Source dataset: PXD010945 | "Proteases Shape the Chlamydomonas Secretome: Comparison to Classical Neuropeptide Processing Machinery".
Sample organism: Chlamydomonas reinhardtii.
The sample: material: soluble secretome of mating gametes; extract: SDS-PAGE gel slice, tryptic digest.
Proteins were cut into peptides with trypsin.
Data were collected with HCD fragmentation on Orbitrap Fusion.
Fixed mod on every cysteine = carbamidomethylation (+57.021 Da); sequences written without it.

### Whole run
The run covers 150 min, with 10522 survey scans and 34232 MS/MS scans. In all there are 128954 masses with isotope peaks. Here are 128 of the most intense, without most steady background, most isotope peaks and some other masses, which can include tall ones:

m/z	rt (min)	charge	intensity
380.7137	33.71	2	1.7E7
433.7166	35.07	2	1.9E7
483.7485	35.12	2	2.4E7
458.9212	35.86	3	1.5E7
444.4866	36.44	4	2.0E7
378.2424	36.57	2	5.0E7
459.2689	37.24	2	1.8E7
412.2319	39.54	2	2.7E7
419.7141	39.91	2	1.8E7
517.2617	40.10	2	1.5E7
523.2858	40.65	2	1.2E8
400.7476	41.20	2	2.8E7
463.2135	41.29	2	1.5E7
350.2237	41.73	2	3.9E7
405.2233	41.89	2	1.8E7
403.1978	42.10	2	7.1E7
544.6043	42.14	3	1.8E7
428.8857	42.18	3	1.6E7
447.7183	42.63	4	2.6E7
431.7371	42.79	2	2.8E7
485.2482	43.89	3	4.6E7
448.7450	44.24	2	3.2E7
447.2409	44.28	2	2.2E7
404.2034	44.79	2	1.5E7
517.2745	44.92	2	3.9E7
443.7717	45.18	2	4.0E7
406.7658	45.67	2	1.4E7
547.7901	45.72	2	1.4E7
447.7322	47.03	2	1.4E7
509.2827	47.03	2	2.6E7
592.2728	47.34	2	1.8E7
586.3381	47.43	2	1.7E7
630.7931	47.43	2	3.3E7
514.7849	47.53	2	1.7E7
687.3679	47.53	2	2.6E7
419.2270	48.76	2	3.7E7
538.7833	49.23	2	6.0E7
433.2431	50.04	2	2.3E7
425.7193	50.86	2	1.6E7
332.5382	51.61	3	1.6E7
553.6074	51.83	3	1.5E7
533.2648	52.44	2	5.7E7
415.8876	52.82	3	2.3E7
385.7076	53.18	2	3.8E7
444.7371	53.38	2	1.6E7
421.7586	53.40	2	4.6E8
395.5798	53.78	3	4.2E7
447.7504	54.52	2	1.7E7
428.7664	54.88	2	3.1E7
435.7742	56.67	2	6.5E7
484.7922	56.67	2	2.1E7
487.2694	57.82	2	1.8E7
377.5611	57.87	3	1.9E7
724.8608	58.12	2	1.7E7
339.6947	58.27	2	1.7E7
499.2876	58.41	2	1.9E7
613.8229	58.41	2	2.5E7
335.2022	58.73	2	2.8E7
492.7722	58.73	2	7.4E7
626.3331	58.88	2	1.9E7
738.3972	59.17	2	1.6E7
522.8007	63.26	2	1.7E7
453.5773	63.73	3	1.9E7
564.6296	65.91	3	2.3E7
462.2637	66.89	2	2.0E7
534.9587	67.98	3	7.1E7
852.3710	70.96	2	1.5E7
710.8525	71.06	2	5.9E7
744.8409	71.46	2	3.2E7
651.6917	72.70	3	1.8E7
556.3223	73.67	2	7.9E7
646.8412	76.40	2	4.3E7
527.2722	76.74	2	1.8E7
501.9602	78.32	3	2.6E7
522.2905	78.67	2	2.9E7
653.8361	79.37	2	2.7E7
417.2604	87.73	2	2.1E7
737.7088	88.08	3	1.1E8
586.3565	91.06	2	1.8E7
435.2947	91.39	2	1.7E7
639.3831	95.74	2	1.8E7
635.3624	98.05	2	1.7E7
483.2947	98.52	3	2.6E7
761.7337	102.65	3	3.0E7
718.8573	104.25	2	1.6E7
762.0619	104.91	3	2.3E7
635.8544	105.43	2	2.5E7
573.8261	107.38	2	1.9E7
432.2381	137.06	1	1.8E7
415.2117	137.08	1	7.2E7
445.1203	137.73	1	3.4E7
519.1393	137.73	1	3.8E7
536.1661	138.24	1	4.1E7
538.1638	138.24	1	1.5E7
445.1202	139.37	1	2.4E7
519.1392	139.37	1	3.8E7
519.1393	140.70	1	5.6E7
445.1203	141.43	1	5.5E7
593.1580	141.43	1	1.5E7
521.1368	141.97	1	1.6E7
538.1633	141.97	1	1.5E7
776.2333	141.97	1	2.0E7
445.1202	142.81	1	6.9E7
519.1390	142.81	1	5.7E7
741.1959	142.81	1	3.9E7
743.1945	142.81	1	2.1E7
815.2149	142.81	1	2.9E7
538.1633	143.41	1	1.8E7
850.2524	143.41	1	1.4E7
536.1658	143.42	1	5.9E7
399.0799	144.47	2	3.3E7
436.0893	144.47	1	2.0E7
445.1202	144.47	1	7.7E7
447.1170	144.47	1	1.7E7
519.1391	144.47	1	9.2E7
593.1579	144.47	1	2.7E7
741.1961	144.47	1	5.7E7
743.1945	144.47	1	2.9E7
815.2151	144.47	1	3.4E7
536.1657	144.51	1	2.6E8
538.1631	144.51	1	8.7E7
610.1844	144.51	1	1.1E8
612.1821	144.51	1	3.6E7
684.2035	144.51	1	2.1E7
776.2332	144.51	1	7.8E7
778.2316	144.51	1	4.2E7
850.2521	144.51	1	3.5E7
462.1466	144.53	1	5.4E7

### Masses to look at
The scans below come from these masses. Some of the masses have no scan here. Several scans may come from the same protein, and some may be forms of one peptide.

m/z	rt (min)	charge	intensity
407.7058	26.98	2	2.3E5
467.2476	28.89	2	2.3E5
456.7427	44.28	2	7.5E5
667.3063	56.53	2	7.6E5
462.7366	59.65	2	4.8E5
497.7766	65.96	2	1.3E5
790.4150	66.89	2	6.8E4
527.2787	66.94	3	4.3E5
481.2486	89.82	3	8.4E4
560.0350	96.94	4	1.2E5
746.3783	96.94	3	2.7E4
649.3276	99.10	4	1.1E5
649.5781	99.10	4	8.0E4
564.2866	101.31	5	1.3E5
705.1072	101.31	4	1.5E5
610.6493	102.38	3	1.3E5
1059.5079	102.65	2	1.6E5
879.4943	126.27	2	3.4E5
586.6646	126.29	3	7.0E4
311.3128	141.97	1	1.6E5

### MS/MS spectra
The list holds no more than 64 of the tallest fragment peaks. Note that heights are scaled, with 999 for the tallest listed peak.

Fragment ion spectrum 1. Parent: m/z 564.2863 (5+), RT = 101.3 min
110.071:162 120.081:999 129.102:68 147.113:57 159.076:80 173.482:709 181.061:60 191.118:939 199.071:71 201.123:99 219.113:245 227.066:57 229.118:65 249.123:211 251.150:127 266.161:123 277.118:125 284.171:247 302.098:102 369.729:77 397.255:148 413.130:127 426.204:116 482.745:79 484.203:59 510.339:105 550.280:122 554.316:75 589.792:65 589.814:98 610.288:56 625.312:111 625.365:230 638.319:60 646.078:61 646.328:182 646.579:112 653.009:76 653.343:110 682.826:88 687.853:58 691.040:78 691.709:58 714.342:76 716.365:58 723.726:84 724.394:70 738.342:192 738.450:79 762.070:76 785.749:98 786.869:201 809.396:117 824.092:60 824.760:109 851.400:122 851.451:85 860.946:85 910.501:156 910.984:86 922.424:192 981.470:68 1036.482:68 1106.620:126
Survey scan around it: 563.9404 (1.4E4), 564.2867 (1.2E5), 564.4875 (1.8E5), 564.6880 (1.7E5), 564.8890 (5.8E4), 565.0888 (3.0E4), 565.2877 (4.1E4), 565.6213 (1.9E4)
Possible sequences:
1. AFEDADVIHVEDRVDPVGDLDIIHK [0.99]
From: Obg-like ATPase 1 (CHLRE_02g104900v5, A8I495)
Peak identities: Imm-H 110.071, Imm-F 120.081, y1-18 129.102, y1 147.113, a2 191.118, int VE-28 201.123, b2 219.113, int VE 229.118, int FE-28 249.123, int IH 251.150, y2-18 266.161, int FE 277.118, y2 284.171, int DAD 302.098, y6^2 369.729, y3 397.255, y4 510.339, y5 625.365, y17^3 653.009, y17^3 isotope 653.343, y19^3 723.726, y6 738.450, y20^3 762.070, y21^3 785.749, y22^3 824.092, y15^2 860.946, y8 910.501, y10 1106.620

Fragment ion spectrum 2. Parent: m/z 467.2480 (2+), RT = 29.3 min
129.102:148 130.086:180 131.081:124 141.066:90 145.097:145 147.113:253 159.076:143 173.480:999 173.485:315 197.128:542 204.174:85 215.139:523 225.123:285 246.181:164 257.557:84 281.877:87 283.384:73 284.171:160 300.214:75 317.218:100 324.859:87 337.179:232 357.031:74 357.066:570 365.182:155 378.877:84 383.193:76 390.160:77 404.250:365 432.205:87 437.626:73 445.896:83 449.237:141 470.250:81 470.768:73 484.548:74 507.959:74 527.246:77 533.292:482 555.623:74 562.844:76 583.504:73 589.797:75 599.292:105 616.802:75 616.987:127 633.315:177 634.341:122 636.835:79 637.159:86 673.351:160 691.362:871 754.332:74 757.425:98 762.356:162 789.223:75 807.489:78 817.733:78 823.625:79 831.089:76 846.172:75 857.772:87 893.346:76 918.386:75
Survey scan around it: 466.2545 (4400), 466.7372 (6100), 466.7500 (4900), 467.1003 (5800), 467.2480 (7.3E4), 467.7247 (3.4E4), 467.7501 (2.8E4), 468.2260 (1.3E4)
Possible sequences:
1. ELGTESAVK [0.99]
From: Obg-like ATPase 1 (CHLRE_02g104900v5, A8I495)
Peak identities: y1-18 129.102, y1-17 130.086, y1 147.113, a2 215.139, b2-18 225.123, y2 246.181, y3 317.218, y7-18^2 337.179, b4-18 383.193, y4 404.250, y5 533.292, y6 634.341, y7-18 673.351, y7 691.362

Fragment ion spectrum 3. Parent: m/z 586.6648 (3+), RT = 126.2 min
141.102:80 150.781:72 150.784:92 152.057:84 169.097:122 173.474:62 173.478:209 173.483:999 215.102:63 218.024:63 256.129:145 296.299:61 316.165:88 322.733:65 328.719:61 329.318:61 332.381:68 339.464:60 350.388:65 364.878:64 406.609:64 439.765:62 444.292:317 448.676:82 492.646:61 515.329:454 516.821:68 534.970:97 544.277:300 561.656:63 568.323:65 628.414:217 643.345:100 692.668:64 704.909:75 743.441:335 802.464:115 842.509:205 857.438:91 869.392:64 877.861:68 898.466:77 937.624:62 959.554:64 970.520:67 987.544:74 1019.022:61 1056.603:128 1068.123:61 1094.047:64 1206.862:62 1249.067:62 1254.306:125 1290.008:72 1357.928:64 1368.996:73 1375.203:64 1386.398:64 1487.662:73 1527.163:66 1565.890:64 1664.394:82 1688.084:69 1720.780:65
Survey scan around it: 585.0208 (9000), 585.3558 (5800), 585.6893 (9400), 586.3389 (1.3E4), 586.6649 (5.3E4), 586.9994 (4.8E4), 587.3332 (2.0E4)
Possible sequences:
1. SSVPAFLDVVDIAGLVR [0.90]
From: Obg-like ATPase 1 (CHLRE_02g104900v5, A8I495)
Peak identities: b3-18 256.129, int PAF 316.165, y4 444.292, y5 515.329, int PAFLD 544.277, y6 628.414, int PAFLDV 643.345, y7 743.441, y8 842.509, b9-18 898.466, y10 1056.603, y15-18 1565.890

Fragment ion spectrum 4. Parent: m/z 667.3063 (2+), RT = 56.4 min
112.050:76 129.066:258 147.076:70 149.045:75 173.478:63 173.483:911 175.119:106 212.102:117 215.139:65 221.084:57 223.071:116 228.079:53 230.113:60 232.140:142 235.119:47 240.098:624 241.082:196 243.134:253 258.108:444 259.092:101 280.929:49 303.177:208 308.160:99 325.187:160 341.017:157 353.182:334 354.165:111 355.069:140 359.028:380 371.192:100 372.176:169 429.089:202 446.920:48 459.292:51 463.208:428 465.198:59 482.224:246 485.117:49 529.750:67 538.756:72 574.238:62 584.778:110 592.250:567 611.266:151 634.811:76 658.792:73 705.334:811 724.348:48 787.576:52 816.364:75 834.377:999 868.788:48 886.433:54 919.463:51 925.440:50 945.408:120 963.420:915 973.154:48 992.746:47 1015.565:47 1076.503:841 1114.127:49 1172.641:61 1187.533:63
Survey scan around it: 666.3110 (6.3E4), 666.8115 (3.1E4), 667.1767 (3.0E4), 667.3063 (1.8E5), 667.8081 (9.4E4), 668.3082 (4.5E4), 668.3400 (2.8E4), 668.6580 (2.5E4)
Possible sequences:
1. EQLEELECAGR [0.99]
From: Obg-like ATPase 1 (CHLRE_02g104900v5, A8I495)
Peak identities: int AG 129.066, y1 175.119, int LE-28 215.139, a2 230.113, y2 232.140, b2-18 240.098, b2-17 241.082, int LE 243.134, b2 258.108, int EE 259.092, y3 303.177, b3-18 353.182, b3-17 354.165, b3 371.192, int LEE 372.176, y4 463.208, b4-18 482.224, y9-18^2 529.750, y9^2 538.756, y5-18 574.238, y5 592.250, b5-18 611.266, p-17^2 658.792, y6 705.334, b6-18 724.348, y7-18 816.364, y7 834.377, y8-18 945.408, y8 963.420, y9 1076.503, y10-17 1187.533

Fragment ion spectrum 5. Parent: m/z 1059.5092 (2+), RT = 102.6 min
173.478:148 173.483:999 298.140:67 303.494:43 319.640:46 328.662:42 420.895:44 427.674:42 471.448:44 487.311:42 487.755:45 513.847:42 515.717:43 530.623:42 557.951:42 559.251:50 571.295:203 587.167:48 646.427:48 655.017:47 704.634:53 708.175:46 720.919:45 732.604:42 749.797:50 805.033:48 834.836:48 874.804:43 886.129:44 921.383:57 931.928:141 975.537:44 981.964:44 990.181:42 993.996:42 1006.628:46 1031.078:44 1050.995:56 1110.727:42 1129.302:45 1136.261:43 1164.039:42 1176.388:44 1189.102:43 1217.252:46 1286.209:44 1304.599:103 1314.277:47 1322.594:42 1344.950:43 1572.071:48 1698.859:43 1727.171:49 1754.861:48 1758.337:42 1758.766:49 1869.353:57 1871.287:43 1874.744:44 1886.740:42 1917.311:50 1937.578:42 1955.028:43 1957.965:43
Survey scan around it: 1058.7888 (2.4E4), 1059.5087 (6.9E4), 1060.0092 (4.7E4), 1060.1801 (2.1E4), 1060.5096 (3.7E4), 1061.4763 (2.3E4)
Possible sequences:
1. VGVPAENFPFCTIDPNNAR [0.60]
From: Obg-like ATPase 1 (CHLRE_02g104900v5, A8I495), if the peptide is right
Peak identities: y5 571.295, y16^2 931.928, p-17^2 1050.995, y11 1304.599

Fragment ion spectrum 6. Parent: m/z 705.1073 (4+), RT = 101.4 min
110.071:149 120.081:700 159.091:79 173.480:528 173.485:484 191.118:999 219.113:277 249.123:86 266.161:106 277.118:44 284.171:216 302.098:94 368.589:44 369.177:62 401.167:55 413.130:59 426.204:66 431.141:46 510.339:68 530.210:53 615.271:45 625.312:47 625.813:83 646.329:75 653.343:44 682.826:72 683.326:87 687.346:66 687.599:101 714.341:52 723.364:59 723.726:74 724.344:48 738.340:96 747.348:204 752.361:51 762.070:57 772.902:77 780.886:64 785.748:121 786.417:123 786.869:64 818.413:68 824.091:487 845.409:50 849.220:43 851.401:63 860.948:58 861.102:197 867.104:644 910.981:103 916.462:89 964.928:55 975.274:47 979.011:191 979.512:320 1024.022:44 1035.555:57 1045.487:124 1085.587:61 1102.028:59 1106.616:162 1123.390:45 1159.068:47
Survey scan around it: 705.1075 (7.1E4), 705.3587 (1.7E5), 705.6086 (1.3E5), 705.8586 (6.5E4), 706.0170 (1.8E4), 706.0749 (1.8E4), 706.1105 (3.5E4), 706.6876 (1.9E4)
Same neutral mass as scan 1, in a different charge state and at about the same time. The peaks in common include scan 1's y2, y4, y10, y15^2, y19^3, y20^3, y21^3 and y22^3.
Possible sequences:
1. AFEDADVIHVEDRVDPVGDLDIIHK [0.90]
From: Obg-like ATPase 1 (CHLRE_02g104900v5, A8I495)
Peak identities: Imm-H 110.071, Imm-F 120.081, a2 191.118, b2 219.113, int FE-28 249.123, y2-18 266.161, int FE 277.118, y2 284.171, int DAD 302.098, int DPVG 369.177, int DADV 401.167, int EDAD 431.141, y4 510.339, y24^4 687.346, y24^4 isotope 687.599, y19^3 723.726, y20^3 762.070, y21^3 785.748, y22^3 824.091, y15^2 860.948, y23^3 867.104, y17^2 979.011, y17^2 isotope 979.512, y18^2 1035.555, y10 1106.616

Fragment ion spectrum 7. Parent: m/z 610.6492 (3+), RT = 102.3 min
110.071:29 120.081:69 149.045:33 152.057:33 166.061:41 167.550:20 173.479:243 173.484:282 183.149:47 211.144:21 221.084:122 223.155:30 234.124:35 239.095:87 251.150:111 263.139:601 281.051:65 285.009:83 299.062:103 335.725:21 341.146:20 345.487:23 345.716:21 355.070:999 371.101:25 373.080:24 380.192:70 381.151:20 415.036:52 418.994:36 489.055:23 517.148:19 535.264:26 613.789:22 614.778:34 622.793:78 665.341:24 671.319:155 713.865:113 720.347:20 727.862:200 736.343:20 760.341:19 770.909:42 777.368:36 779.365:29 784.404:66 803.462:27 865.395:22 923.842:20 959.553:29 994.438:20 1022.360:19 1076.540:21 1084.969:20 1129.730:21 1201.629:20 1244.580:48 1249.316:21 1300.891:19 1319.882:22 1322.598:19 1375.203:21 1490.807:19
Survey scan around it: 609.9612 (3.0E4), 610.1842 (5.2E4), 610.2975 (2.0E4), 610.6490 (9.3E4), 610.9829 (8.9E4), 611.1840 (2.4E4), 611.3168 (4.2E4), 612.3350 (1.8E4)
Possible sequences:
1. IHEWVQAHGGEPIIPF [0.90]
From: Obg-like ATPase 1 (CHLRE_02g104900v5, A8I495)
Peak identities: Imm-H 110.071, Imm-F 120.081, a2 223.155, b2 251.150, y2 263.139, int GGEP 341.146, b3 380.192, int HGGE 381.151, b11-18^2 613.789, b11^2 622.793, b5 665.341, b12^2 671.319, b13^2 727.862, b14^2 784.404, b11 1244.580

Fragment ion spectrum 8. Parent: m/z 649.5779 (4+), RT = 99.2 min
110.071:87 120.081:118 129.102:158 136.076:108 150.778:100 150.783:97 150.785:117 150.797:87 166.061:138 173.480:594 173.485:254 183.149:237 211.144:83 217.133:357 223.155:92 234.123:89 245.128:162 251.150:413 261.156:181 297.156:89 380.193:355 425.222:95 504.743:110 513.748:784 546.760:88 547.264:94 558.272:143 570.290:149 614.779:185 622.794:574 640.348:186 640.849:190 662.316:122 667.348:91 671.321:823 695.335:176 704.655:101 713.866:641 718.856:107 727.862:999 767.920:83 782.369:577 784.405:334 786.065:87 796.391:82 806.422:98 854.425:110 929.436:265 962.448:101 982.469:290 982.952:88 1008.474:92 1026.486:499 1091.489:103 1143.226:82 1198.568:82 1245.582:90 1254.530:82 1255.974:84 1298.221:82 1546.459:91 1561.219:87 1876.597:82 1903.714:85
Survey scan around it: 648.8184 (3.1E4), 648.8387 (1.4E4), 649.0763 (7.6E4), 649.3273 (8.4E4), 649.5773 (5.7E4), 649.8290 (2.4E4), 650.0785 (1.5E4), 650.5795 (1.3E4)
Possible sequences:
1. IHEWVQAHGGEPIIPFSASFENK at M+2 [0.99]
From: Obg-like ATPase 1 (CHLRE_02g104900v5, A8I495)
Peak identities: Imm-H 110.071, Imm-F 120.081, y1-18 129.102, int PI-28 183.149, int PI 211.144, int PF-28 217.133, a2 223.155, int PF 245.128, b2 251.150, y2 261.156, b3 380.193, y9-18^2 504.743, y9^2 513.748, b10^2 558.272, y10^2 570.290, b11^2 622.794, b12-18^2 662.316, b12^2 671.321, y6 695.335, b13-18^2 718.856, b13^2 727.862, y7 782.369, b14^2 784.405, y8 929.436, y9-18 1008.474, y9 1026.486

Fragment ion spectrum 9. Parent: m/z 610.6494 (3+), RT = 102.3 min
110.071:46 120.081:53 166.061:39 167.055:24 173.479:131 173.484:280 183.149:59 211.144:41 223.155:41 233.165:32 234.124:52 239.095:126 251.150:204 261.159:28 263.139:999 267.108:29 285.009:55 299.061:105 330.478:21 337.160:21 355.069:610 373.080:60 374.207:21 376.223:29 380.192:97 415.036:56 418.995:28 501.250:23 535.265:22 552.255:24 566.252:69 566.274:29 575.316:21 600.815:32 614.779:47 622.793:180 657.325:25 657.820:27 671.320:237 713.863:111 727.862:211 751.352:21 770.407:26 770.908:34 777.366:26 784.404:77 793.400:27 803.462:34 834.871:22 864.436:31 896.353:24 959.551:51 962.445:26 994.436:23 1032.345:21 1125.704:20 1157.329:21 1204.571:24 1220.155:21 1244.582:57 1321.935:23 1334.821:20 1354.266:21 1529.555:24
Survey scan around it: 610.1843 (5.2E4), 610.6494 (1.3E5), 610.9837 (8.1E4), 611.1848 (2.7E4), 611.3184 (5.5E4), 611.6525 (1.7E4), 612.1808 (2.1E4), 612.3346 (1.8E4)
Same precursor as scan 7 and at about the same time. Recurring here: scan 7's b2, b3, b11, b11^2, b12^2, b13^2, b14^2 and y2.
Possible sequences:
1. IHEWVQAHGGEPIIPF [0.99]
From: Obg-like ATPase 1 (CHLRE_02g104900v5, A8I495)
Peak identities: Imm-H 110.071, Imm-F 120.081, int PI-28 183.149, int PI 211.144, a2 223.155, b2 251.150, y2 263.139, int HE 267.108, int QAH 337.160, y3 376.223, b3 380.192, b8^2 501.250, int HEWV 552.255, b4 566.274, b11^2 622.793, b12^2 671.320, b13^2 727.862, b14^2 784.404, b6 793.400, b7 864.436, b11 1244.582

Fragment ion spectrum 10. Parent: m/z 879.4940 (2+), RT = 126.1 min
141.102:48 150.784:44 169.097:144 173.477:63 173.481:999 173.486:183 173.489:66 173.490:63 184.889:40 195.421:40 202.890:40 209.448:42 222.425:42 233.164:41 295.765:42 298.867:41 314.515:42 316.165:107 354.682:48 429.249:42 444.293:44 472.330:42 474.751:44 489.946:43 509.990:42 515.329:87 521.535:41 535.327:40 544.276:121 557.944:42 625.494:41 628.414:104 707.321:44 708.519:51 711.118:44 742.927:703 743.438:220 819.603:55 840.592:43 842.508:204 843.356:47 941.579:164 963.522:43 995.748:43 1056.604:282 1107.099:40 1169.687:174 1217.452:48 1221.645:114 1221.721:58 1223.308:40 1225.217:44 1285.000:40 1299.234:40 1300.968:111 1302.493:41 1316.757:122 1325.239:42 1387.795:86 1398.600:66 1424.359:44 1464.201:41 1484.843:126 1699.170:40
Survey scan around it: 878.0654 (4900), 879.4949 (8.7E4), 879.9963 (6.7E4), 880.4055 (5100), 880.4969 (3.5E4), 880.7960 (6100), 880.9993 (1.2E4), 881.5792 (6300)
The same neutral mass as scan 3, at another charge and at about the same time. Shared peaks include that scan's y4, y5, y6, y7, y8 and y10.
Possible sequences:
1. SSVPAFLDVVDIAGLVR [0.99]
From: Obg-like ATPase 1 (CHLRE_02g104900v5, A8I495)
Peak identities: int PAF 316.165, int PAFL 429.249, y4 444.293, y5 515.329, int PAFLD 544.276, y6 628.414, y14^2 742.927, y7 743.438, y8 842.508, y9 941.579, y10 1056.604, y11 1169.687, y12 1316.757, y13 1387.795, y14 1484.843

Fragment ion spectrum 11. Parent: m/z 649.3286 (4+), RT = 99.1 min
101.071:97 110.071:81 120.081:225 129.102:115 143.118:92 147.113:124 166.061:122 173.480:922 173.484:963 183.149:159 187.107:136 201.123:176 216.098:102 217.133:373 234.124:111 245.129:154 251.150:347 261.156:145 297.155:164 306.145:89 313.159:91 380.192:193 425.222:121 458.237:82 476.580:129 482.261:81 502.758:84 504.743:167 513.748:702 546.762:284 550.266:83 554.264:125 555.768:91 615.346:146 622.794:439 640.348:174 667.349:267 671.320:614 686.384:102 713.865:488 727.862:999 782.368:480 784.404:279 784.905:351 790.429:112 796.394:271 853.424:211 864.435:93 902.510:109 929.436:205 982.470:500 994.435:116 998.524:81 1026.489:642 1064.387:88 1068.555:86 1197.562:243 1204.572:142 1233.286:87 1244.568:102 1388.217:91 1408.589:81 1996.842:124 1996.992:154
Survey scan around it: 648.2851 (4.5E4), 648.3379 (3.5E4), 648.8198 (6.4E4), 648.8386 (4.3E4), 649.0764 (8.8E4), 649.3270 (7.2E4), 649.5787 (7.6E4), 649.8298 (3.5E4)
Possible sequences:
1. IHEWVQAHGGEPIIPFSASFENK at M+1 [0.99]
From: Obg-like ATPase 1 (CHLRE_02g104900v5, A8I495)
Peak identities: Imm-Q 101.071, Imm-H 110.071, Imm-F 120.081, y1-18 129.102, y1 147.113, b2 251.150, y2 261.156, int FSA 306.145, b3 380.192, y9-18^2 504.743, y9^2 513.748, b11^2 622.794, b12^2 671.320, b13^2 727.862, y7 782.368, b14^2 784.404, b14^2 isotope 784.905, b7 864.435, y8 929.436, y9 1026.489

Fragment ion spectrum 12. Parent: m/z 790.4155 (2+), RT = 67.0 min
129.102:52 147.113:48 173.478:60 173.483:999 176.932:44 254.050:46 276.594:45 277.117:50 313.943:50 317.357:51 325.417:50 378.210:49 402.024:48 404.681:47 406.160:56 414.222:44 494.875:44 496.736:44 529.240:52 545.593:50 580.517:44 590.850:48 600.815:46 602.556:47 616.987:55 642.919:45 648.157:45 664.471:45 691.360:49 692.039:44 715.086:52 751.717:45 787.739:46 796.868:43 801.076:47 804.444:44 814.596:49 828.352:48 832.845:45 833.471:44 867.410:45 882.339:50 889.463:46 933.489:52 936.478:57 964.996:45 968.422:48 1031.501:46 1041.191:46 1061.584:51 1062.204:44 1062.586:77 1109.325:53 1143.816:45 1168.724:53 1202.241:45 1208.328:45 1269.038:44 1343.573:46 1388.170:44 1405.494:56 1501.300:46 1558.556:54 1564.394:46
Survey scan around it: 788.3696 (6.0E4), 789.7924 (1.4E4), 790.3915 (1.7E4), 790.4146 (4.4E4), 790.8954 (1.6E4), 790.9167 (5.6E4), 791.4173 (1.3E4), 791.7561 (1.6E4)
Possible sequences:
1. FEELKELGTESAVK [0.90]
From: Obg-like ATPase 1 (CHLRE_02g104900v5, A8I495)
Peak identities: y1-18 129.102, y1 147.113, b2 277.117, b3 406.160, y7 691.360, y8 804.444, b7 889.463, y9 933.489, y10 1061.584

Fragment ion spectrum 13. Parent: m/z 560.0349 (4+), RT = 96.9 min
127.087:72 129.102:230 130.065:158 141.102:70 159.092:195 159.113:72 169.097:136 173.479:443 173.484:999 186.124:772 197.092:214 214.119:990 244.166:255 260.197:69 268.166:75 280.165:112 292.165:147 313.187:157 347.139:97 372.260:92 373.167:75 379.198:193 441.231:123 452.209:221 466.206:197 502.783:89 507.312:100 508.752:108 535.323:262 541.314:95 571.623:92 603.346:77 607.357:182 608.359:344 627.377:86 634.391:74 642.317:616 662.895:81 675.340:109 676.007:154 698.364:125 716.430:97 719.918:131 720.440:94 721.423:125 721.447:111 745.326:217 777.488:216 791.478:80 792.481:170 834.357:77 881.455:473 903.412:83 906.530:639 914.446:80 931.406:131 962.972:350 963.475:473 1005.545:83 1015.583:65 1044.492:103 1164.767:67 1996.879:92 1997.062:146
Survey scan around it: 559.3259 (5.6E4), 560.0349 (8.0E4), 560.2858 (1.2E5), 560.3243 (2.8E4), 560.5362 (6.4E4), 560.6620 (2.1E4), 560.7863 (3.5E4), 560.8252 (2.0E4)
Possible sequences:
1. VNVPDDRFNWLCSVYKPK [0.99]
From: Obg-like ATPase 1 (CHLRE_02g104900v5, A8I495)
Peak identities: y1-18 129.102, Imm-W 159.092, a2 186.124, b2-17 197.092, b2 214.119, y2 244.166, y4^2 268.166, b3 313.187, int CSV 347.139, y3 372.260, y7^2 441.231, y4 535.323, y13^3 571.623, y5 634.391, y15^3 642.317, y16^3 675.340, y6 721.423, int PDDRFN 745.326, y7 881.455, y14^2 914.446, y15^2 962.972, y15^2 isotope 963.475

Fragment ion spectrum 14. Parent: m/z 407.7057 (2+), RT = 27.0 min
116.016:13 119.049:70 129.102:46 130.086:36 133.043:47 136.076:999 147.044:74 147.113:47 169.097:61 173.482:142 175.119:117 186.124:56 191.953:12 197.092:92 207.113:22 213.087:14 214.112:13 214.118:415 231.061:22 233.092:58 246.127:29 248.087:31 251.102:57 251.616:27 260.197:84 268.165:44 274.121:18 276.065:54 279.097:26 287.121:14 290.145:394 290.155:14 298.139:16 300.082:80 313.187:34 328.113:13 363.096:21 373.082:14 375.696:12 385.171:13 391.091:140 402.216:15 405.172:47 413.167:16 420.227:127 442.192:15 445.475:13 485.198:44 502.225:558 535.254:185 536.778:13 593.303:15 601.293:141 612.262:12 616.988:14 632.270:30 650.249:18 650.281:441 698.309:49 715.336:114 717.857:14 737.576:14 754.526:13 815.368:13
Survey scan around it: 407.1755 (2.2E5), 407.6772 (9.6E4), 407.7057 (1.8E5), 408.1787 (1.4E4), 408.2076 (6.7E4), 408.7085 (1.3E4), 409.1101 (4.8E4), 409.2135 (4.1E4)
Compared with scan 13, the neutral mass is about 1422.71 Da lighter. Shared peaks include that scan's b2 and b3. Moved by the same mass, divided by the ion's charge: scan 13's y15^2 to 251.616 (y4^2 here).
Possible sequences:
1. VNVPDDR [0.99]
From: Obg-like ATPase 1 (CHLRE_02g104900v5, A8I495)
Peak identities: y1 175.119, a2 186.124, b2-17 197.092, b2 214.118, y4^2 251.616, y2 290.145, b3 313.187, int PDD 328.113, y3 405.172, y4-17 485.198, y4 502.225, y5 601.293, y6-17 698.309, y6 715.336

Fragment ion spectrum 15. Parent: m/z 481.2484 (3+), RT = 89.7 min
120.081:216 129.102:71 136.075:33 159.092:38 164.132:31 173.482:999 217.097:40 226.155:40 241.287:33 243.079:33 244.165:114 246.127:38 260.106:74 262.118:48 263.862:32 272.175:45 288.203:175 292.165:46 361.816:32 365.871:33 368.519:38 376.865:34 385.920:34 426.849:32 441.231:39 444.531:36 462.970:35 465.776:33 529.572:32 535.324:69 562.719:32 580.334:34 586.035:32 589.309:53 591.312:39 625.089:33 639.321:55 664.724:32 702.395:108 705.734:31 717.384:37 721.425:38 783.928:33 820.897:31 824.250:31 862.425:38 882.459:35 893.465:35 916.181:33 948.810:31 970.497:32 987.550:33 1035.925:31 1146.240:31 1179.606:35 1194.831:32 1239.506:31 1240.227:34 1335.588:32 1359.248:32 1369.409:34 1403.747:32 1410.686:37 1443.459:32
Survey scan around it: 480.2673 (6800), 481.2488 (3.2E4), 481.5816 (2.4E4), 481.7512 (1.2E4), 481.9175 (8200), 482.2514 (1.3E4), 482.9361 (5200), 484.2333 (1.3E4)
Relative to scan 13, the neutral mass is about 795.39 Da lighter. The peaks in common include scan 13's y2, y4, y6 and y7^2.
Possible sequences:
1. FNWLCSVYKPK [0.99]
From: Obg-like ATPase 1 (CHLRE_02g104900v5, A8I495)
Peak identities: Imm-F 120.081, y1-18 129.102, Imm-Y 136.075, Imm-W 159.092, y2-18 226.155, y2 244.165, b2 262.118, y7^2 441.231, y4 535.324, y6 721.425

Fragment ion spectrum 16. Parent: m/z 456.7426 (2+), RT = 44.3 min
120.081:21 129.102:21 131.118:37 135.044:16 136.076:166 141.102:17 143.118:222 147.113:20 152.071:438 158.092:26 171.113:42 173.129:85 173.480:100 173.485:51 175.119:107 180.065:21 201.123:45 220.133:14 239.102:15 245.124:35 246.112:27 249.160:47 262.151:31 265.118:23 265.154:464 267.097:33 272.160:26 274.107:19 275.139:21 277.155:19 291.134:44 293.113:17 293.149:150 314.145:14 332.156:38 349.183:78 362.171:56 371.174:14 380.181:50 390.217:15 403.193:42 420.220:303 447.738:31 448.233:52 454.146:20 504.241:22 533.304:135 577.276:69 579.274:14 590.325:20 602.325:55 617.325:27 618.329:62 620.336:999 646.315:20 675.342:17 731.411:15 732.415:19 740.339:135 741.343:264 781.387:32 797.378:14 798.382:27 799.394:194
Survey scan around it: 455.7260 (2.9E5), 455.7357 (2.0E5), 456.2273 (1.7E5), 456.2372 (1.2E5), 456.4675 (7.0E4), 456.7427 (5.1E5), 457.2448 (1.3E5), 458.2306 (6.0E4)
Possible sequences: unknown

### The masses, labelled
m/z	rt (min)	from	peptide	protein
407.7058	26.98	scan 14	VNVPDDR	Obg-like ATPase 1 (A8I495)
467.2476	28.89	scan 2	ELGTESAVK	Obg-like ATPase 1 (A8I495)
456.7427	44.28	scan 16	unlabelled	-
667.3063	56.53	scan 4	EQLEELECAGR	Obg-like ATPase 1 (A8I495)
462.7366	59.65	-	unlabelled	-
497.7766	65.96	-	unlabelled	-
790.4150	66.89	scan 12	FEELKELGTESAVK	Obg-like ATPase 1 (A8I495)
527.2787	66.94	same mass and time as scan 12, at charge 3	FEELKELGTESAVK	Obg-like ATPase 1 (A8I495)
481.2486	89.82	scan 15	FNWLCSVYKPK	Obg-like ATPase 1 (A8I495)
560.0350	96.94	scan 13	VNVPDDRFNWLCSVYKPK	Obg-like ATPase 1 (A8I495)
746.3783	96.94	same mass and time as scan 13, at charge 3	VNVPDDRFNWLCSVYKPK	Obg-like ATPase 1 (A8I495)
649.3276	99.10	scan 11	IHEWVQAHGGEPIIPFSASFENK at M+1	Obg-like ATPase 1 (A8I495)
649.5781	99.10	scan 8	IHEWVQAHGGEPIIPFSASFENK at M+2	Obg-like ATPase 1 (A8I495)
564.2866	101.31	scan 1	AFEDADVIHVEDRVDPVGDLDIIHK	Obg-like ATPase 1 (A8I495)
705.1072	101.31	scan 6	AFEDADVIHVEDRVDPVGDLDIIHK	Obg-like ATPase 1 (A8I495)
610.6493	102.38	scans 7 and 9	IHEWVQAHGGEPIIPF	Obg-like ATPase 1 (A8I495)
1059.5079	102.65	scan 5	VGVPAENFPFCTIDPNNAR (uncertain)	Obg-like ATPase 1 (A8I495), if the peptide is right
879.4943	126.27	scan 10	SSVPAFLDVVDIAGLVR	Obg-like ATPase 1 (A8I495)
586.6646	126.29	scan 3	SSVPAFLDVVDIAGLVR	Obg-like ATPase 1 (A8I495)
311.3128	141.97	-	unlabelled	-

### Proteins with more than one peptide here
- Scans 1, 2, 3, 4, 6, 7, 8, 9, 10, 11, 12, 13, 14 and 15: 10 peptides of Obg-like ATPase 1 (CHLRE_02g104900v5, A8I495). These scans cover residues 63-97, 125-149, 177-187, 244-266 and 346-359 of its 391 residues. Scan 5 may belong here too.